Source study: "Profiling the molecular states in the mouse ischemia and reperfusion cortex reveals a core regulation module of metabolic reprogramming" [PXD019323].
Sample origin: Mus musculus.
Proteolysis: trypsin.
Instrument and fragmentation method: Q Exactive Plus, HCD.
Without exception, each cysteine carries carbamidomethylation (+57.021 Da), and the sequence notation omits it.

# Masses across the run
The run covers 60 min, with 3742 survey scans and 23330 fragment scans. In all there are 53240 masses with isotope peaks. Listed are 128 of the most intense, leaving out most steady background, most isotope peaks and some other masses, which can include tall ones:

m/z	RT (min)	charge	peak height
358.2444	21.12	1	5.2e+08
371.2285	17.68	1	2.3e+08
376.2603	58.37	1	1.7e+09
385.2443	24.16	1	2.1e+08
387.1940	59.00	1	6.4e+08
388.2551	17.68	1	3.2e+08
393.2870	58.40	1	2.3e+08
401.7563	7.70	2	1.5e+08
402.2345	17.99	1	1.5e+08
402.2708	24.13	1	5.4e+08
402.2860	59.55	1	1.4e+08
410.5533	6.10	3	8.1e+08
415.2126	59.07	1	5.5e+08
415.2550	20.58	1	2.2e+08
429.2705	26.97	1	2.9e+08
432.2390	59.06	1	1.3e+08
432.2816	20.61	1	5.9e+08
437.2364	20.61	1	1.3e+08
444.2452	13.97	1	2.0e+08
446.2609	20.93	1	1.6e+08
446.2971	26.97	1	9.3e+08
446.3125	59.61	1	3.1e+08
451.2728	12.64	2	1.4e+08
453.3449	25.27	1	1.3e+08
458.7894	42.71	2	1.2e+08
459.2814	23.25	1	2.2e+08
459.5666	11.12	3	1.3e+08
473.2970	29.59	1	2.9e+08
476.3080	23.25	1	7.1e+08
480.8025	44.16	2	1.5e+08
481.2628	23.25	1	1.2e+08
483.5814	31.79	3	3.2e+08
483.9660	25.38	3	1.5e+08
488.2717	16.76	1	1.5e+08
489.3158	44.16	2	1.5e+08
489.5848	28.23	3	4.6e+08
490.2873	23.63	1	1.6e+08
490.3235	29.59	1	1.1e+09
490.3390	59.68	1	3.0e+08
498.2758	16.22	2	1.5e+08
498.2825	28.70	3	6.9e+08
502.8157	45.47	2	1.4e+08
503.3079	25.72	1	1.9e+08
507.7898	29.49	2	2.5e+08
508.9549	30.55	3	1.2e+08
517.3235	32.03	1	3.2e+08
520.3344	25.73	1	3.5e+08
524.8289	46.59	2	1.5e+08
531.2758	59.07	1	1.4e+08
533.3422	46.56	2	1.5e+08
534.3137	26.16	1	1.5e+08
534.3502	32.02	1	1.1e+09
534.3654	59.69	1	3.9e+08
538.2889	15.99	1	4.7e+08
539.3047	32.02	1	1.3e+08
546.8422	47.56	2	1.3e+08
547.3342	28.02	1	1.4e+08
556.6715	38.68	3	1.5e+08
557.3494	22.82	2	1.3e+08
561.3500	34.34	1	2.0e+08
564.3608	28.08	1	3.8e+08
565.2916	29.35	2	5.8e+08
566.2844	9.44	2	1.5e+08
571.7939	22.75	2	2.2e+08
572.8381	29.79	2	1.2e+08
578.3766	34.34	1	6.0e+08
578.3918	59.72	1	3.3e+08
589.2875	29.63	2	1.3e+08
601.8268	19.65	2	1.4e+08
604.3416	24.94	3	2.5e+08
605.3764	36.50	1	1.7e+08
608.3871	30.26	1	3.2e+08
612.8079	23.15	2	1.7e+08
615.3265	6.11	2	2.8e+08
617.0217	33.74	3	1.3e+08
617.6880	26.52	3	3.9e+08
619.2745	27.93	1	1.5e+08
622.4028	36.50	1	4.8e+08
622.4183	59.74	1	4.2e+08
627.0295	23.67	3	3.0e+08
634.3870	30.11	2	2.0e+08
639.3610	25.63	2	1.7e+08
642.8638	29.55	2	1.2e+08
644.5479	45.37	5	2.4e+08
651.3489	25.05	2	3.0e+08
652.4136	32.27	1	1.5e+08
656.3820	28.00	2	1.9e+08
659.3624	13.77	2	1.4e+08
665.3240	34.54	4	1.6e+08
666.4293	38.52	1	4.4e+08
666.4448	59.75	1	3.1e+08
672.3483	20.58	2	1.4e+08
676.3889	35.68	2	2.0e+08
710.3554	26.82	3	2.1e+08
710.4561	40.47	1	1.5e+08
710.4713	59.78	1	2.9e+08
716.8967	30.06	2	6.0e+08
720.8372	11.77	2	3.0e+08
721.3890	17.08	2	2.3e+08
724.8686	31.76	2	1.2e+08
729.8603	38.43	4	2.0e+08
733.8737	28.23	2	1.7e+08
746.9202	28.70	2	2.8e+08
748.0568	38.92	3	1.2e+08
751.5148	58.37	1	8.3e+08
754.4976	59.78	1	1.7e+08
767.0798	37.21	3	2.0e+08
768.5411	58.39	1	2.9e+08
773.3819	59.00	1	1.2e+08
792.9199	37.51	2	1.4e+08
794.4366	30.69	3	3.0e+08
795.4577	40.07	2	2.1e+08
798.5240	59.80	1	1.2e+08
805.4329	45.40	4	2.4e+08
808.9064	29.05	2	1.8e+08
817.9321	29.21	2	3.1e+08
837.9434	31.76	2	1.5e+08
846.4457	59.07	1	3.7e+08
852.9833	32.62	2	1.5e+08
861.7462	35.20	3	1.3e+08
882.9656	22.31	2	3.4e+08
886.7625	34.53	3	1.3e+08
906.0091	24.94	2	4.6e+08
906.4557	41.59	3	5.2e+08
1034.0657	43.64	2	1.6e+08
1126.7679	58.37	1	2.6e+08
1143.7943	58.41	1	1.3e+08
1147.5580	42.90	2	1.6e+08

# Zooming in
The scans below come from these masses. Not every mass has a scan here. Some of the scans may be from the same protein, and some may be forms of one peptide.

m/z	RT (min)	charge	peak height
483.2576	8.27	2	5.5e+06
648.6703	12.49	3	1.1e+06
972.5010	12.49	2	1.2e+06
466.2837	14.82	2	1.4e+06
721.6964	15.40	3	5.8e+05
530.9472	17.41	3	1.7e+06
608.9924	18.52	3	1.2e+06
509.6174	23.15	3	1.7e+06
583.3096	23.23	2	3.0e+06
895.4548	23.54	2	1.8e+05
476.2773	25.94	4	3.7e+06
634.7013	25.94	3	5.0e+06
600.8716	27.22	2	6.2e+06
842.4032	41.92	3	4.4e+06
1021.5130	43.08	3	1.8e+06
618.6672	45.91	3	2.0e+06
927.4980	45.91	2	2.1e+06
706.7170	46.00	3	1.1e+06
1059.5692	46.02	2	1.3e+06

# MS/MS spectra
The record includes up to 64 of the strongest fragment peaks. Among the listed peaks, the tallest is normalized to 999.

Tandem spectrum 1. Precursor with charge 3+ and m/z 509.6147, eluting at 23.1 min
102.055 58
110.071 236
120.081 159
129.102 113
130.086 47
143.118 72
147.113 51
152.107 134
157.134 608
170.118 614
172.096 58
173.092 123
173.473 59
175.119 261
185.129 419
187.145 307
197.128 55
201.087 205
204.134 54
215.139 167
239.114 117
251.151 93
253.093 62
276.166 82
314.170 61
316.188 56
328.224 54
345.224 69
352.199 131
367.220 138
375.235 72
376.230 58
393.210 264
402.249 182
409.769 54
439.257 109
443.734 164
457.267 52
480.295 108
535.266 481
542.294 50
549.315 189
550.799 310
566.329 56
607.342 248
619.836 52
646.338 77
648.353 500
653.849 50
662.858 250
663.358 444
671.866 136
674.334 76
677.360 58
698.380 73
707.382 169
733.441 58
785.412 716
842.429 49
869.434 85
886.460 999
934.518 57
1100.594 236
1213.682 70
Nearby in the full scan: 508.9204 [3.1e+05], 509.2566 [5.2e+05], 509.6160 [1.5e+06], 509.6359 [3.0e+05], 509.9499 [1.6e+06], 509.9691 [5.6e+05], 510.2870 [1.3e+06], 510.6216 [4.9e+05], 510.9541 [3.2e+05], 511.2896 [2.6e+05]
What each peak is:
mz,ion
886.460,y7
785.412,y6
157.134,a2
648.353,y5
535.266,y4
185.129,b2
550.799,y8^2+
393.210,y6^2+
175.119,y1
662.858,y10-H2O^2+
607.342,y9^2+
110.071,imm(H)
1100.594,y8
201.087,int AE
707.382,y11^2+
443.734,y7^2+
671.866,y10^2+
352.199,int THI
173.092,int AE-CO
239.114,int TH
439.257,int ELK[hydroxyisobutyryl]-H2O
251.151,int HI
869.434,y7-NH3
276.166,y2
698.380,y11-H2O^2+
375.235,y3
1213.682,y9
314.170,b3
102.055,imm(E)
316.188,int K[hydroxyisobutyryl]T
566.329,int LK[hydroxyisobutyryl]TH
328.224,int LK[hydroxyisobutyryl]
457.267,int ELK[hydroxyisobutyryl]
Call: LAELK[hydroxyisobutyryl]THICVTR, probability 90%
Source protein: Long-chain specific acyl-CoA dehydrogenase, mitochondrial (Acadl, P51174)

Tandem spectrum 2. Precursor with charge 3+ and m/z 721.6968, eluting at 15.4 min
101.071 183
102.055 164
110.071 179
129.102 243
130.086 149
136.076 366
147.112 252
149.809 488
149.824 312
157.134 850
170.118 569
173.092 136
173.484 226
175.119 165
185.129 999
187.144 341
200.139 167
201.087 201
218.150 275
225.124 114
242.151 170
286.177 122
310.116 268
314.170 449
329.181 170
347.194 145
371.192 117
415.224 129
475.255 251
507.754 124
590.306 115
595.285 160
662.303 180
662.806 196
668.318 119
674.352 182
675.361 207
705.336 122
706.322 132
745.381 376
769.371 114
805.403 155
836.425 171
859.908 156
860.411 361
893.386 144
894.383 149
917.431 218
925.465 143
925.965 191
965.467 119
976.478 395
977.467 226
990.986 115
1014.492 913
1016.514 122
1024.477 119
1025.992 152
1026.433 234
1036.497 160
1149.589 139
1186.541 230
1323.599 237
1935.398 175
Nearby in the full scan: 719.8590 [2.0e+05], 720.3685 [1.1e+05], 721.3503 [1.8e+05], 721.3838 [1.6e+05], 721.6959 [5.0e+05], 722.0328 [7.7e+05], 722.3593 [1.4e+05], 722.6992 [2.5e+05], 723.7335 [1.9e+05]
What each peak is:
mz,ion
185.129,b2
1014.492,y10
157.134,a2
314.170,b3
745.381,y7
860.411,y8
218.150,y2
310.116,int HGD
147.112,y1
475.255,y4
129.102,y1-H2O
1323.599,y13
1186.541,y12
917.431,y9
201.087,int AE
662.806,y13^2+ 13C
925.965,y17^2+ 13C
101.071,imm(Q)
674.352,y6
662.303,y13^2+
110.071,imm(H)
242.151,int LQ
329.181,y3-H2O
200.139,y2-H2O
102.055,imm(E)
859.908,y16-H2O^2+
130.086,y1-NH3
347.194,y3
925.465,y17^2+
1149.589,b10
173.092,int AE-CO
507.754,y10^2+
286.177,a3
371.192,int ELQ
769.371,y14^2+
Call: LAELQAK[hydroxyisobutyryl]HGDPGDAAQQEAK, probability 90%
Source protein: Programmed cell death protein 5 (Pdcd5, P56812)

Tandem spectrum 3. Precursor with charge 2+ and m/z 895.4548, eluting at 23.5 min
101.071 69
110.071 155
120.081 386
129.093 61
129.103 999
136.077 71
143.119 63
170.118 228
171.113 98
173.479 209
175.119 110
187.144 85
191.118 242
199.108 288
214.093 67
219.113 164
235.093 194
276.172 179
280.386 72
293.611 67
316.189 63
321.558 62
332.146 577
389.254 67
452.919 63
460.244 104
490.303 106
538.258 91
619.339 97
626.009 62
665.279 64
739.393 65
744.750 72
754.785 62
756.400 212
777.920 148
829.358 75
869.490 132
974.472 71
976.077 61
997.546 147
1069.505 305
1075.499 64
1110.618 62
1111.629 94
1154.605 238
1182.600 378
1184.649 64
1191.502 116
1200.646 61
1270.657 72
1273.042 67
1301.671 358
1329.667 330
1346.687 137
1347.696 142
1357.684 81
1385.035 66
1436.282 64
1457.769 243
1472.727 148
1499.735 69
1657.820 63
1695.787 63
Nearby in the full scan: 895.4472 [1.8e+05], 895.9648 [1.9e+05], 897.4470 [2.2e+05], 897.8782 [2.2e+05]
What each peak is:
mz,ion
120.081,imm(F)
191.118,a2
756.400,y5
219.113,b2
110.071,imm(H)
1472.727,y11
997.546,y7
869.490,y6
175.119,y1
490.303,y3
619.339,y4
1357.684,y10
1270.657,y9
101.071,imm(Q)
389.254,y2
1110.618,y8
Call: AFVDSCLQLHETK[hydroxyisobutyryl]R, probability 90%
Source protein: Long-chain specific acyl-CoA dehydrogenase, mitochondrial (Acadl, P51174)

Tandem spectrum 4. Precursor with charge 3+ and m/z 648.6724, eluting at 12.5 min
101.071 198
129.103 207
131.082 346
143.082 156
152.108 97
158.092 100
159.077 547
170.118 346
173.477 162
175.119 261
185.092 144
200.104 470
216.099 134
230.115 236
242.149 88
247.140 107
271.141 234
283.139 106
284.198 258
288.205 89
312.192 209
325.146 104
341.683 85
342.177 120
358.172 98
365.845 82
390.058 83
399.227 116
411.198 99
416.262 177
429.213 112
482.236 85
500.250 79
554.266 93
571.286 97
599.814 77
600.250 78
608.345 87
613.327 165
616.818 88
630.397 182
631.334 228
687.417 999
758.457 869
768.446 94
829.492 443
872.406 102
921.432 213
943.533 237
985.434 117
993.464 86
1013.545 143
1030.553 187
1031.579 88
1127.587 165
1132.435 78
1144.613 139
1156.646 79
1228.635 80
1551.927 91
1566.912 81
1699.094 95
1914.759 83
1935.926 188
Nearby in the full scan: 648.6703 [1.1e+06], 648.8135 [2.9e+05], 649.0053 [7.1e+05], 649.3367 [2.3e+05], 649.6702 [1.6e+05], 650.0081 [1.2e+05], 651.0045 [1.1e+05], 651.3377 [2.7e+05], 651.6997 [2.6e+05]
What each peak is:
mz,ion
687.417,y5
758.457,y6
159.077,b2
200.104,int AQ
829.492,y7
131.082,a2
175.119,y1
943.533,y8
230.115,b3
271.141,int AAQ
101.071,imm(Q)
1030.553,y9
630.397,y4
416.262,y3
1127.587,y10-NH3
143.082,int AA
1013.545,y9-NH3
1144.613,y10
216.099,int TN
342.177,int AAQA
429.213,b5
158.092,y1-NH3
411.198,b5-H2O
358.172,b4
571.286,b7
554.266,b7-NH3
288.205,y2
242.149,int QL
482.236,b6-H2O
1228.635,y11-NH3
500.250,b6
Call: SAAQAAAQTNSNAAGK[hydroxyisobutyryl]QLR, probability 90%
Source protein: SERPINE1 mRNA-binding protein 1 (Serbp1, Q9CY58)

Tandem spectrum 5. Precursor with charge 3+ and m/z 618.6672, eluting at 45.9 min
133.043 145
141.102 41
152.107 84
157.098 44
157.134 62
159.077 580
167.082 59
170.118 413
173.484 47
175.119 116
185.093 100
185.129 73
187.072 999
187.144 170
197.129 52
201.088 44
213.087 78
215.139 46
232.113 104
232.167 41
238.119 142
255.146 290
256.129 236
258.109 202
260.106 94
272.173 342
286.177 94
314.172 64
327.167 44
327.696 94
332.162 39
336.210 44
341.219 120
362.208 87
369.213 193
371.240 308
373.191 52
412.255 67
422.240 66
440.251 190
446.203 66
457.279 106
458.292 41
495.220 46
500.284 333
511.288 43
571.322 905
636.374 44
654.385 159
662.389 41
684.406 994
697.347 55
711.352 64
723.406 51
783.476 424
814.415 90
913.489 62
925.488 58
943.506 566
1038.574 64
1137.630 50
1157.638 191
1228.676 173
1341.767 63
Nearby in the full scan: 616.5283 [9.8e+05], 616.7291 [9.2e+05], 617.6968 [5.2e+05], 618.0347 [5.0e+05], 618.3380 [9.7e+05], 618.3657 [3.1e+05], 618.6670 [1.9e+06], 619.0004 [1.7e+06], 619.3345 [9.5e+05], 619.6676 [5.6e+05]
What each peak is:
mz,ion
187.072,b2
684.406,y6
571.322,y5
159.077,a2
943.506,y8
783.476,y7
272.173,y2
500.284,y4
371.240,y3
255.146,y2-NH3
256.129,int APS
258.109,b3
369.213,int PSAL
1157.638,y9
440.251,int PSALA
1228.676,y10
654.385,int PSALAK[hydroxyisobutyryl]
133.043,imm(C(cam))
238.119,int APS-H2O
175.119,y1
232.113,int CV-CO
185.093,int PS
260.106,int CV
286.177,int AK[hydroxyisobutyryl]
185.129,int AL
314.172,int LAE
1341.767,y11
157.134,int AL-CO
167.082,int PS-H2O
925.488,y8-H2O
697.347,b8
197.129,int VP
373.191,int CVL
495.220,b6-H2O
201.088,int AE
327.167,int AAPS
157.098,int PS-CO
Call: DAAPSALAK[hydroxyisobutyryl]CVLAEVPR, probability 90%
Source protein: Copine-6 (Cpne6, Q9Z140)

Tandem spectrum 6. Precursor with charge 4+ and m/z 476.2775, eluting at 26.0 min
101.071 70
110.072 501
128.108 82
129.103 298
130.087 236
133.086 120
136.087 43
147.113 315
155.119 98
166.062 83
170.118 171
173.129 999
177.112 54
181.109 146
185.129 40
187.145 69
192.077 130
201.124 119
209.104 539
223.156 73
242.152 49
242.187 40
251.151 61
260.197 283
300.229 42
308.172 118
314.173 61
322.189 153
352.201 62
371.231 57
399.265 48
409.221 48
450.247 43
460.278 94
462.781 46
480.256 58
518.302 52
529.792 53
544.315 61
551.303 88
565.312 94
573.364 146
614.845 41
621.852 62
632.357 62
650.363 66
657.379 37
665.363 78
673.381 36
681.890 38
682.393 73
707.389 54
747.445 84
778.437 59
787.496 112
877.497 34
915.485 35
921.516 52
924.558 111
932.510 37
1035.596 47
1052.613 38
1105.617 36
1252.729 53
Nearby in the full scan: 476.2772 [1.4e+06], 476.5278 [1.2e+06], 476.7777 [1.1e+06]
What each peak is:
mz,ion
173.129,a2
209.104,int AH
110.072,imm(H)
147.113,y1
129.103,y1-H2O
260.197,y2
130.087,y1-NH3
322.189,int AHI
573.364,y5
181.109,int AH-CO
201.124,b2
308.172,int VAH
787.496,y6
924.558,y7
460.278,y4
747.445,y12^2+
665.363,b11^2+
223.156,int HI-CO
101.071,imm(Q)
650.363,b6
352.201,int HK[hydroxyisobutyryl]
632.357,b6-H2O
251.151,int HI
314.173,int LAE
544.315,y13^3+
480.256,int QHK[hydroxyisobutyryl]
371.231,y3-H2O
1252.729,y10
518.302,y8-NH3^2+
242.152,int IQ
409.221,b4
399.265,int K[hydroxyisobutyryl]LA
462.781,y7^2+
450.247,int AHIQ
242.187,y2-H2O
185.129,int LA
681.890,y11-H2O^2+
1052.613,y8
Call: TVAHIQTVQHK[hydroxyisobutyryl]LAELK, probability 90%
Source protein: Long-chain specific acyl-CoA dehydrogenase, mitochondrial (Acadl, P51174)

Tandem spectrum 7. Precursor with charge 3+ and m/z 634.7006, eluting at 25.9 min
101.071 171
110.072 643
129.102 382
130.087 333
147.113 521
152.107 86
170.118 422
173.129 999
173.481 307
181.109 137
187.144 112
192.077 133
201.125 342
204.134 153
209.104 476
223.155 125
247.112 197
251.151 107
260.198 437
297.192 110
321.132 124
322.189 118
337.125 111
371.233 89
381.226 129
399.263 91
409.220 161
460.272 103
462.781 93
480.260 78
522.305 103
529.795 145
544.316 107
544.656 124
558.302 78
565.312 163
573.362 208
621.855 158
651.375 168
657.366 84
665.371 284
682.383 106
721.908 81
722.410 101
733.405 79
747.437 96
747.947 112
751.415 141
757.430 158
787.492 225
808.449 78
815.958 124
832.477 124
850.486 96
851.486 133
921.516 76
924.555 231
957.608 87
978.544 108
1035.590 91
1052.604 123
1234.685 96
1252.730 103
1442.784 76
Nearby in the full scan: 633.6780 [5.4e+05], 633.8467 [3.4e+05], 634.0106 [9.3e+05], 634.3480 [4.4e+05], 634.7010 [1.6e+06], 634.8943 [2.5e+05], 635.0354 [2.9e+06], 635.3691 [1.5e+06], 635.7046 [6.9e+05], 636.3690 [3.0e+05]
The same neutral mass as scan 6, in a different charge state and at about the same time. The peaks in common include scan 6's y5, y6, y7, y7^2+, y8, y10, y12^2+ and y13^3+.
What each peak is:
mz,ion
173.129,a2
110.072,imm(H)
147.113,y1
209.104,int AH
260.198,y2
129.102,y1-H2O
201.125,b2
130.087,y1-NH3
665.371,b11^2+
924.555,y7
787.492,y6
573.362,y5
101.071,imm(Q)
409.220,b4
757.430,b13^2+
751.415,b7
181.109,int AH-CO
851.486,y14^2+
381.226,a4
223.155,int HI-CO
815.958,y13^2+
544.656,y13^3+ 13C
832.477,b8-H2O
1052.604,y8
322.189,int AHI
978.544,b9
544.316,y13^3+
251.151,int HI
682.383,y11-NH3^2+
1252.730,y10
460.272,y4
522.305,b5
722.410,b12^2+ 13C
747.437,y12^2+
850.486,b8
462.781,y7^2+
399.263,int K[hydroxyisobutyryl]LA
1035.590,y8-NH3
371.233,y3-H2O
721.908,b12^2+
733.405,b7-H2O
480.260,int QHK[hydroxyisobutyryl]
558.302,b10^2+
Call: TVAHIQTVQHK[hydroxyisobutyryl]LAELK, probability 90%
Source protein: Long-chain specific acyl-CoA dehydrogenase, mitochondrial (Acadl, P51174)

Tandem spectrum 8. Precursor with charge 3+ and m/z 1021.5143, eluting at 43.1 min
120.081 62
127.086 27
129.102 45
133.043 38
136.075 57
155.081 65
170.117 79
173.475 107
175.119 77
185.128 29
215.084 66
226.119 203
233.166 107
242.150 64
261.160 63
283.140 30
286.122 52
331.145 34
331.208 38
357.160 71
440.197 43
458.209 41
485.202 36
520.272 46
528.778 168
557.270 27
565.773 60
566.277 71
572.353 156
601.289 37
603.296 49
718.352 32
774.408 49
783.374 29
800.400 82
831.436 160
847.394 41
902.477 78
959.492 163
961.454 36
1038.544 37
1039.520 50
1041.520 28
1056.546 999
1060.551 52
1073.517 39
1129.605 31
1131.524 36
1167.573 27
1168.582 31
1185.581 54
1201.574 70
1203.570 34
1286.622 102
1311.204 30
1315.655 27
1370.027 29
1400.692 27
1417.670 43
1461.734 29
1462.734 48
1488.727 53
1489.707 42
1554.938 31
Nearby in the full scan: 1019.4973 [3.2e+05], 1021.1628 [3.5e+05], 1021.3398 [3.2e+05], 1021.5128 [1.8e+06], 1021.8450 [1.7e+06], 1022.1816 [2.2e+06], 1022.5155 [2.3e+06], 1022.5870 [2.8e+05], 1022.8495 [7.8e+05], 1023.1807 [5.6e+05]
What each peak is:
mz,ion
1056.546,y11
226.119,int PQ
528.778,y11^2+
959.492,y10
831.436,y8
572.353,y5
233.166,a2
1286.622,y13
902.477,y9
175.119,y1
357.160,int PQM
155.081,int PG
242.150,int LQ
261.160,b2
120.081,imm(F)
1185.581,y12
1488.727,y15
1060.551,b9
1039.520,y11-NH3
774.408,y7
1462.734,b13 13C
520.272,y11-NH3^2+
1417.670,y14
458.209,int PQMT
331.208,y3
133.043,imm(C(cam))
1038.544,y11-H2O
485.202,int PGAGSD
1203.570,b10-NH3
331.145,int CIG
718.352,b6
1168.582,y12-NH3
283.140,int PGAG
1461.734,b13
185.128,int AI
1167.573,y12-H2O
127.086,int PG-CO
1315.655,b11-H2O
Call: FIPQMTAGK[hydroxyisobutyryl]CIGAIAMTEPGAGSDLQGVR, probability 90%
Source protein: Long-chain specific acyl-CoA dehydrogenase, mitochondrial (Acadl, P51174)

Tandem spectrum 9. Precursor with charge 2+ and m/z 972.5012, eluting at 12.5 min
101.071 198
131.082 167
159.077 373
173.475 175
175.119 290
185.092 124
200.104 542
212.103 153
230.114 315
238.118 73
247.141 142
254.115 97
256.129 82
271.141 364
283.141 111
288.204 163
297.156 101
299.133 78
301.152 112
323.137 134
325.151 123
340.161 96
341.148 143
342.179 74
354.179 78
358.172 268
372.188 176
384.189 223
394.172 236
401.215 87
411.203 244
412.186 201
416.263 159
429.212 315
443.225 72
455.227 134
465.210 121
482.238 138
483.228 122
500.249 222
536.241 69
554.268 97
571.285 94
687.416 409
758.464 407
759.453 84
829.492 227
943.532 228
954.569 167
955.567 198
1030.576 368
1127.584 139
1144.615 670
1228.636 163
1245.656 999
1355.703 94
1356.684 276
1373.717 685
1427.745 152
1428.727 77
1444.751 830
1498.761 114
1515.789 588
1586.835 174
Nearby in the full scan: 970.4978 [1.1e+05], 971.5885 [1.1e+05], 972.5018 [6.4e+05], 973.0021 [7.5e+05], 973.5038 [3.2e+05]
The same neutral mass as scan 4, in a different charge state and at about the same time. Shared peaks include scan 4's y1, y2, y3, y5, y7, y8, y9 and y10.
What each peak is:
mz,ion
1245.656,y11
1444.751,y13
1373.717,y12
1144.615,y10
1515.789,y14
200.104,int AQ
687.416,y5
159.077,b2
1030.576,y9
271.141,int AAQ
230.114,b3
429.212,b5
175.119,y1
1356.684,y12-NH3
358.172,b4
411.203,b5-H2O
943.532,y8
829.492,y7
500.249,b6
412.186,b5-NH3
101.071,imm(Q)
372.188,int AAQT
1586.835,y15
131.082,a2
288.204,y2
1228.636,y11-NH3
416.263,y3
212.103,b3-H2O
341.148,b4-NH3
1127.584,y10-NH3
482.238,b6-H2O
1498.761,y14-NH3
301.152,int AQT
283.141,int AQT-H2O
340.161,b4-H2O
571.285,b7
1355.703,y12-H2O
401.215,a5
342.179,int AAQA
Call: SAAQAAAQTNSNAAGK[hydroxyisobutyryl]QLR, probability 90%
Source protein: SERPINE1 mRNA-binding protein 1 (Serbp1, Q9CY58)

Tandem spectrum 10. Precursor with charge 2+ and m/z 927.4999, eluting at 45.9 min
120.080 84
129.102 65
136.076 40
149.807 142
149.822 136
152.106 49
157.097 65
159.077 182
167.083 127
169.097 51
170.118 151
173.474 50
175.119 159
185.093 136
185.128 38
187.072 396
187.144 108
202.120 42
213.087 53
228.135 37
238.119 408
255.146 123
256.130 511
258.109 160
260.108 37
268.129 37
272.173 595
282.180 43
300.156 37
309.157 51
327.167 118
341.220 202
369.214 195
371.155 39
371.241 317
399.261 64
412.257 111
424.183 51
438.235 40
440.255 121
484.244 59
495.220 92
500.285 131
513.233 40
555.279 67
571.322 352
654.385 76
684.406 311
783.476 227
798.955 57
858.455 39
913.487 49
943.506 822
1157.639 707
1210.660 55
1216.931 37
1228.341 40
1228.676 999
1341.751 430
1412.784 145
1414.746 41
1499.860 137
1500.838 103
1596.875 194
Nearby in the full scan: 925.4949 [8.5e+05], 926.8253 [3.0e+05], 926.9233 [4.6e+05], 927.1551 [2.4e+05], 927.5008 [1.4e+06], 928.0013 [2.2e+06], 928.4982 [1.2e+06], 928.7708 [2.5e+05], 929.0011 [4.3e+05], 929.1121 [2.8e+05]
The same neutral mass as scan 5, at another charge and at about the same time. The peaks in common include that scan's y4, y5, y6, y7, y8, y9, y10 and y11.
What each peak is:
mz,ion
1228.676,y10
943.506,y8
1157.639,y9
272.173,y2
256.130,int APS
1341.751,y11
238.119,int APS-H2O
187.072,b2
571.322,y5
371.241,y3
684.406,y6
783.476,y7
369.214,int PSAL
1596.875,y14
159.077,a2
258.109,b3
175.119,y1
1412.784,y12
185.093,int PS
500.285,y4
167.083,int PS-H2O
255.146,y2-NH3
440.255,int PSALA
327.167,int AAPS
495.220,b6-H2O
654.385,int PSALAK[hydroxyisobutyryl]
157.097,int PS-CO
399.261,int LAK[hydroxyisobutyryl]
1210.660,y10-H2O
424.183,b5-H2O
169.097,int AP
513.233,b6
185.128,int AL
300.156,int AEV
260.108,int CV
Call: DAAPSALAK[hydroxyisobutyryl]CVLAEVPR, probability 90%
Source protein: Copine-6 (Cpne6, Q9Z140)

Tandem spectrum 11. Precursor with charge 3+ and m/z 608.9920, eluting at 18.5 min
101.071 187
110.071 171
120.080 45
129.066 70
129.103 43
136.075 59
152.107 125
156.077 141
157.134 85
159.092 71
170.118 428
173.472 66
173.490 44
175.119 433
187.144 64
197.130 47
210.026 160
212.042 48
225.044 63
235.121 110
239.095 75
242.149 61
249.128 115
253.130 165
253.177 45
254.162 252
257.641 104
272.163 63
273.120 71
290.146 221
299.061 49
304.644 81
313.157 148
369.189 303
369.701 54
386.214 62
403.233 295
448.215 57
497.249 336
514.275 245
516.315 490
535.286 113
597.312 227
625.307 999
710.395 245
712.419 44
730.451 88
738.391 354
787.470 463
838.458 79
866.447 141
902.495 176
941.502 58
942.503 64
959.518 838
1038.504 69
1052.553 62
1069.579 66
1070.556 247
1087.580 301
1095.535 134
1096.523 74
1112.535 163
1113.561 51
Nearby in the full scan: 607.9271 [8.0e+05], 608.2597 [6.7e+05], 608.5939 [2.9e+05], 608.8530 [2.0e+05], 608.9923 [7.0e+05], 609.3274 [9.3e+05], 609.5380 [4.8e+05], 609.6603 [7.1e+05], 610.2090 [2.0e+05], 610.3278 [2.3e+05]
What each peak is:
mz,ion
625.307,b5
959.518,y8
516.315,y4
787.470,y6
175.119,y1
738.391,b6
497.249,b4
369.189,b3
1087.580,y9
403.233,y3
254.162,b2
1070.556,y9-NH3
710.395,a6
597.312,a5
290.146,y2
101.071,imm(Q)
902.495,y7
313.157,b5^2+
866.447,b7
249.128,b4^2+
535.286,y9-H2O^2+
730.451,y5
304.644,b5-NH3^2+
838.458,a7
273.120,y2-NH3
1038.504,b9
942.503,y8-H2O 13C
272.163,int GK[hydroxyisobutyryl]
242.149,int QL
941.502,y8-H2O
369.701,b6^2+
Call: RPDQQLQGDGK[hydroxyisobutyryl]LIDR, probability 90%
Source protein: SERPINE1 mRNA-binding protein 1 (Serbp1, Q9CY58)

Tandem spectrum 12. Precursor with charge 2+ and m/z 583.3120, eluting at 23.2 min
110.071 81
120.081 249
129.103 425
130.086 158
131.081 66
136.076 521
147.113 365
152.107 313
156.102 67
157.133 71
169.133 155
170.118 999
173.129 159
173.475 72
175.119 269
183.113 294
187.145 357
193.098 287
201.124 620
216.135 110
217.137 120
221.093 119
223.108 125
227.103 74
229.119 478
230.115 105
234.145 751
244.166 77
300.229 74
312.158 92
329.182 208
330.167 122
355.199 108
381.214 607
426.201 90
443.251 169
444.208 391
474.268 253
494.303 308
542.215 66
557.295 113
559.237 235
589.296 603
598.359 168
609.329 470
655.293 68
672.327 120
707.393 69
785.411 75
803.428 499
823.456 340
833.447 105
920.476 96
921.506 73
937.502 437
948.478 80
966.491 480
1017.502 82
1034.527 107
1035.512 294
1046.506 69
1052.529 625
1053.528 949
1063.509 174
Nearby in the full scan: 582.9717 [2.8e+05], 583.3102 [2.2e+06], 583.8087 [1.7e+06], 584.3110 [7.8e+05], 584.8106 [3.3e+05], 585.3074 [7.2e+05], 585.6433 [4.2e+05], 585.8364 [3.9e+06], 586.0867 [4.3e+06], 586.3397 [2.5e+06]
What each peak is:
mz,ion
234.145,y2
1052.529,y8
201.124,a2
381.214,y3
229.119,b2
609.329,y5
937.502,y7
129.103,y1-H2O
444.208,int DNK[hydroxyisobutyryl]
147.113,y1
823.456,y6
494.303,y4
120.081,imm(F)
559.237,int DNK[hydroxyisobutyryl]D
443.251,int K[hydroxyisobutyryl]DL
130.086,y1-NH3
672.327,b5
557.295,b4
216.135,y2-H2O
1034.527,y8-H2O
920.476,y7-NH3
785.411,b6
655.293,b5-NH3
Call: LDNK[hydroxyisobutyryl]DLFSK, probability 90%
Source protein: Copine-6 (Cpne6, Q9Z140)

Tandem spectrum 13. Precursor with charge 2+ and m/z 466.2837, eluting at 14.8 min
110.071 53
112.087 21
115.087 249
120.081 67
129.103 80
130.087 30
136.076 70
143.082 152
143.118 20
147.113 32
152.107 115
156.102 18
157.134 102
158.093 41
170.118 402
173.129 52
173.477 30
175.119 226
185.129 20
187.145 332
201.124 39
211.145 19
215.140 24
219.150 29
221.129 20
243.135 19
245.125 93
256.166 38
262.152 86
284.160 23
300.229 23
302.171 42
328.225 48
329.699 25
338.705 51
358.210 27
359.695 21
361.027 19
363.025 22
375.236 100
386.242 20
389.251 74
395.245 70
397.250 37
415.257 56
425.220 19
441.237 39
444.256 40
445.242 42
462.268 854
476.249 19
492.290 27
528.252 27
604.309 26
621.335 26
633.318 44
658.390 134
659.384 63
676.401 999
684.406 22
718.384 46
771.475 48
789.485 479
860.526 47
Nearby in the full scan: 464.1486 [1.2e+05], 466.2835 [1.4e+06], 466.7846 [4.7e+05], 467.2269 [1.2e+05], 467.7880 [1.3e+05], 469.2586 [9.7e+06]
What each peak is:
mz,ion
676.401,y5
462.268,y4
789.485,y6
115.087,a2
175.119,y1
143.082,b2
658.390,y5-H2O
157.134,int AI-CO
375.236,y3
245.125,y2-NH3
262.152,y2
395.245,y6^2+
415.257,int IK[hydroxyisobutyryl]S
173.129,int SL-CO
338.705,y5^2+
328.225,int IK[hydroxyisobutyryl]
771.475,y6-H2O
860.526,y7
445.242,y4-NH3
302.171,int K[hydroxyisobutyryl]S
158.093,y1-NH3
444.256,y4-H2O
201.124,int SL
256.166,b3
358.210,y3-NH3
329.699,y5-H2O^2+
300.229,int IK[hydroxyisobutyryl]-CO
284.160,int K[hydroxyisobutyryl]S-H2O
112.087,imm(R-NH3)
386.242,y6-H2O^2+
185.129,int AI
Call: AAIK[hydroxyisobutyryl]SLSR, probability 90%
Source protein: 26S proteasome non-ATPase regulatory subunit 5 (Psmd5, Q8BJY1)

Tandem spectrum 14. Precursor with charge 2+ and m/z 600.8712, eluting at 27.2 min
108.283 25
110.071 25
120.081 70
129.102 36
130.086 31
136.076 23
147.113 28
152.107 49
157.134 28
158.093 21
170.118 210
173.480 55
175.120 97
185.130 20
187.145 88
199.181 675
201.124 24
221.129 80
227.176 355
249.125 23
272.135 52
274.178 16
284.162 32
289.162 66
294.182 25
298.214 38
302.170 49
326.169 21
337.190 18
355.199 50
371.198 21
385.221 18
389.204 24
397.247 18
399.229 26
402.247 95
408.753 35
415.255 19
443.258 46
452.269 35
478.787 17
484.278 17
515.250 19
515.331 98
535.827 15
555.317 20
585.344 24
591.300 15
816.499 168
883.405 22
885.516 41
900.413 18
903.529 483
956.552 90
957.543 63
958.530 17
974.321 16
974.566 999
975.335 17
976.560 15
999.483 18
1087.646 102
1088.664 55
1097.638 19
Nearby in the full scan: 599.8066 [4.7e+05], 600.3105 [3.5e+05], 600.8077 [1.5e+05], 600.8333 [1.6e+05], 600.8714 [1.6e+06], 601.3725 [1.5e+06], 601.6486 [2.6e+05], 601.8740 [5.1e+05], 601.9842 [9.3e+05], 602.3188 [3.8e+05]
What each peak is:
mz,ion
974.566,y8
199.181,a2
903.529,y7
227.176,b2
816.499,y6
1087.646,y9
515.331,y4
175.120,y1
402.247,y3
956.552,y8-H2O
289.162,y2
957.543,y8-NH3
272.135,y2-NH3
302.170,int SK[hydroxyisobutyryl]
443.258,y7-H2O^2+
885.516,y7-H2O
298.214,b3
408.753,y6^2+
452.269,y7^2+
284.162,int SK[hydroxyisobutyryl]-H2O
157.134,int LA-CO
201.124,int SL
389.204,int SK[hydroxyisobutyryl]S
585.344,y5-NH3
158.093,y1-NH3
185.130,int LA
415.255,int K[hydroxyisobutyryl]SL
385.221,y3-NH3
397.247,int K[hydroxyisobutyryl]SL-H2O
478.787,y8-H2O^2+
274.178,int SK[hydroxyisobutyryl]-CO
Call: LLASK[hydroxyisobutyryl]SLLNR, probability 90%
Source protein: Translocon-associated protein subunit beta (Ssr2, Q9CPW5)

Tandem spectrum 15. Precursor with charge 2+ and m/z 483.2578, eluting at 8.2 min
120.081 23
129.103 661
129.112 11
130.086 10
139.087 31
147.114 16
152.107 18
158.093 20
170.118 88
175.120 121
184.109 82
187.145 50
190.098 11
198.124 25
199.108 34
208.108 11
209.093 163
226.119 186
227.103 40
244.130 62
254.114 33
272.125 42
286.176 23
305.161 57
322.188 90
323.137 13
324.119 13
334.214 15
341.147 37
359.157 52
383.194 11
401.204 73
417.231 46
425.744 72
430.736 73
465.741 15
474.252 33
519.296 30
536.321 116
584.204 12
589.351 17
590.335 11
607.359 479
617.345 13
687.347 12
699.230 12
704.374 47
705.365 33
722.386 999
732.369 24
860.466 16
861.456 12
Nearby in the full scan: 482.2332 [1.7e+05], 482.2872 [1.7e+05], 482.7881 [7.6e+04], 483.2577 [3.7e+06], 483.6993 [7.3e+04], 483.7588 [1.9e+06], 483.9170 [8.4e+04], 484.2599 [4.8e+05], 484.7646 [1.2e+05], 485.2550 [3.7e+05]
What each peak is:
mz,ion
722.386,y5
607.359,y4
226.119,b2-H2O
175.120,y1
536.321,y3
322.188,y2
401.204,int DAK[hydroxyisobutyryl]
425.744,y6^2+
244.130,b2
305.161,y2-NH3
359.157,b3
704.374,y5-H2O
417.231,y6-NH3^2+
227.103,b2-NH3
341.147,b3-H2O
474.252,prec-H2O^2+
705.365,y5-NH3
519.296,y3-NH3
286.176,int AK[hydroxyisobutyryl]
120.081,imm(F)
158.093,y1-NH3
589.351,y4-H2O
590.335,y4-NH3
Call: DKDAK[hydroxyisobutyryl]FR, probability 90%
Source protein: Small ribosomal subunit protein uS15 (Rps13, P62301)

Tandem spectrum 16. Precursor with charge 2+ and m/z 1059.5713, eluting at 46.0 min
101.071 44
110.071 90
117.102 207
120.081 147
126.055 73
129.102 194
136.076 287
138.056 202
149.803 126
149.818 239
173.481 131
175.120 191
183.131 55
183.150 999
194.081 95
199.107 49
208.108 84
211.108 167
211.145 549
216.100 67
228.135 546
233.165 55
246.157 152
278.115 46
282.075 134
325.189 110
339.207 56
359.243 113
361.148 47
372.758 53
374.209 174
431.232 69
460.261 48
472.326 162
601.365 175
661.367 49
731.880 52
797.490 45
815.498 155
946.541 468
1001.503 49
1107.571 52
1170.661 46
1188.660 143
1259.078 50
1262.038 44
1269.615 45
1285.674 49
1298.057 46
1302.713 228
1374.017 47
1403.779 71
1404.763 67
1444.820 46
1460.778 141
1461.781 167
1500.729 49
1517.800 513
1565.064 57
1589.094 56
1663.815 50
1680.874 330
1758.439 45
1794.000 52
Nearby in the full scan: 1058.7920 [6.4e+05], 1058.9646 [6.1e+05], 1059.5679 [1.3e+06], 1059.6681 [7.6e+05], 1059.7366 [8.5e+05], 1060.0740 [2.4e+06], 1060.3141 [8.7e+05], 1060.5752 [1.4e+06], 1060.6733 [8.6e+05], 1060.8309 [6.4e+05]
What each peak is:
mz,ion
183.150,int PI-CO
211.145,int PI
228.135,b2
1517.800,y13
946.541,y7
1680.874,y14
136.076,imm(Y)
1302.713,y10
175.120,y1
601.365,y5
374.209,int PIY
211.108,b2-NH3
1461.781,y12 13C
472.326,y4
815.498,y6
246.157,y2
1188.660,y9
1460.778,y12
359.243,y3
325.189,b3
1403.779,y11
431.232,int PIYG
216.100,int TN
1663.815,y14-NH3
1285.674,y10-NH3
1500.729,b13-NH3
1170.661,y9-H2O
278.115,int YGG
797.490,y6-H2O
101.071,imm(Q)
Call: VQPIYGGTNEIMK[hydroxyisobutyryl]ELIAR, probability 90%
Source protein: Long-chain specific acyl-CoA dehydrogenase, mitochondrial (Acadl, P51174)

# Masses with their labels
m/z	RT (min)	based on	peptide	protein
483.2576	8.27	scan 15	DKDAK[hydroxyisobutyryl]FR	Rps13
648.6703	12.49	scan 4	SAAQAAAQTNSNAAGK[hydroxyisobutyryl]QLR	Serbp1
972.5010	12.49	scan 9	SAAQAAAQTNSNAAGK[hydroxyisobutyryl]QLR	Serbp1
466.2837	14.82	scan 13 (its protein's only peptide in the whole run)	AAIK[hydroxyisobutyryl]SLSR	Psmd5 (rests on one peptide)
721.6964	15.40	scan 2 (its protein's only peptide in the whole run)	LAELQAK[hydroxyisobutyryl]HGDPGDAAQQEAK	Pdcd5 (rests on one peptide)
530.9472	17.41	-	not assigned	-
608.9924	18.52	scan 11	RPDQQLQGDGK[hydroxyisobutyryl]LIDR	Serbp1
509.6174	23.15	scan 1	LAELK[hydroxyisobutyryl]THICVTR	Acadl
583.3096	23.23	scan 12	LDNK[hydroxyisobutyryl]DLFSK	Cpne6
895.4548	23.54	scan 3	AFVDSCLQLHETK[hydroxyisobutyryl]R	Acadl
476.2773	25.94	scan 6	TVAHIQTVQHK[hydroxyisobutyryl]LAELK	Acadl
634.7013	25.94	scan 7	TVAHIQTVQHK[hydroxyisobutyryl]LAELK	Acadl
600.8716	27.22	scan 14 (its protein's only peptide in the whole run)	LLASK[hydroxyisobutyryl]SLLNR	Ssr2 (rests on one peptide)
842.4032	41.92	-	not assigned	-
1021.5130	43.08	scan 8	FIPQMTAGK[hydroxyisobutyryl]CIGAIAMTEPGAGSDLQGVR	Acadl
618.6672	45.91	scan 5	DAAPSALAK[hydroxyisobutyryl]CVLAEVPR	Cpne6
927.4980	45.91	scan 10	DAAPSALAK[hydroxyisobutyryl]CVLAEVPR	Cpne6
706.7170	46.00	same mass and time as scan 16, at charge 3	VQPIYGGTNEIMK[hydroxyisobutyryl]ELIAR	Acadl
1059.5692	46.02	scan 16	VQPIYGGTNEIMK[hydroxyisobutyryl]ELIAR	Acadl

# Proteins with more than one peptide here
- Scans 1, 3, 6, 7, 8 and 16: 5 peptides of Long-chain specific acyl-CoA dehydrogenase, mitochondrial (Acadl, P51174). These scans cover residues 157-185, 323-359 and 407-424 of its 430 residues.
- Scans 4, 9 and 11: 2 peptides of SERPINE1 mRNA-binding protein 1 (Serbp1, Q9CY58). These scans cover residues 53-71 and 112-126 of its 407 residues.
- Scans 5, 10 and 12: 2 peptides of Copine-6 (Cpne6, Q9Z140). These scans cover residues 163-171 and 512-528 of its 557 residues.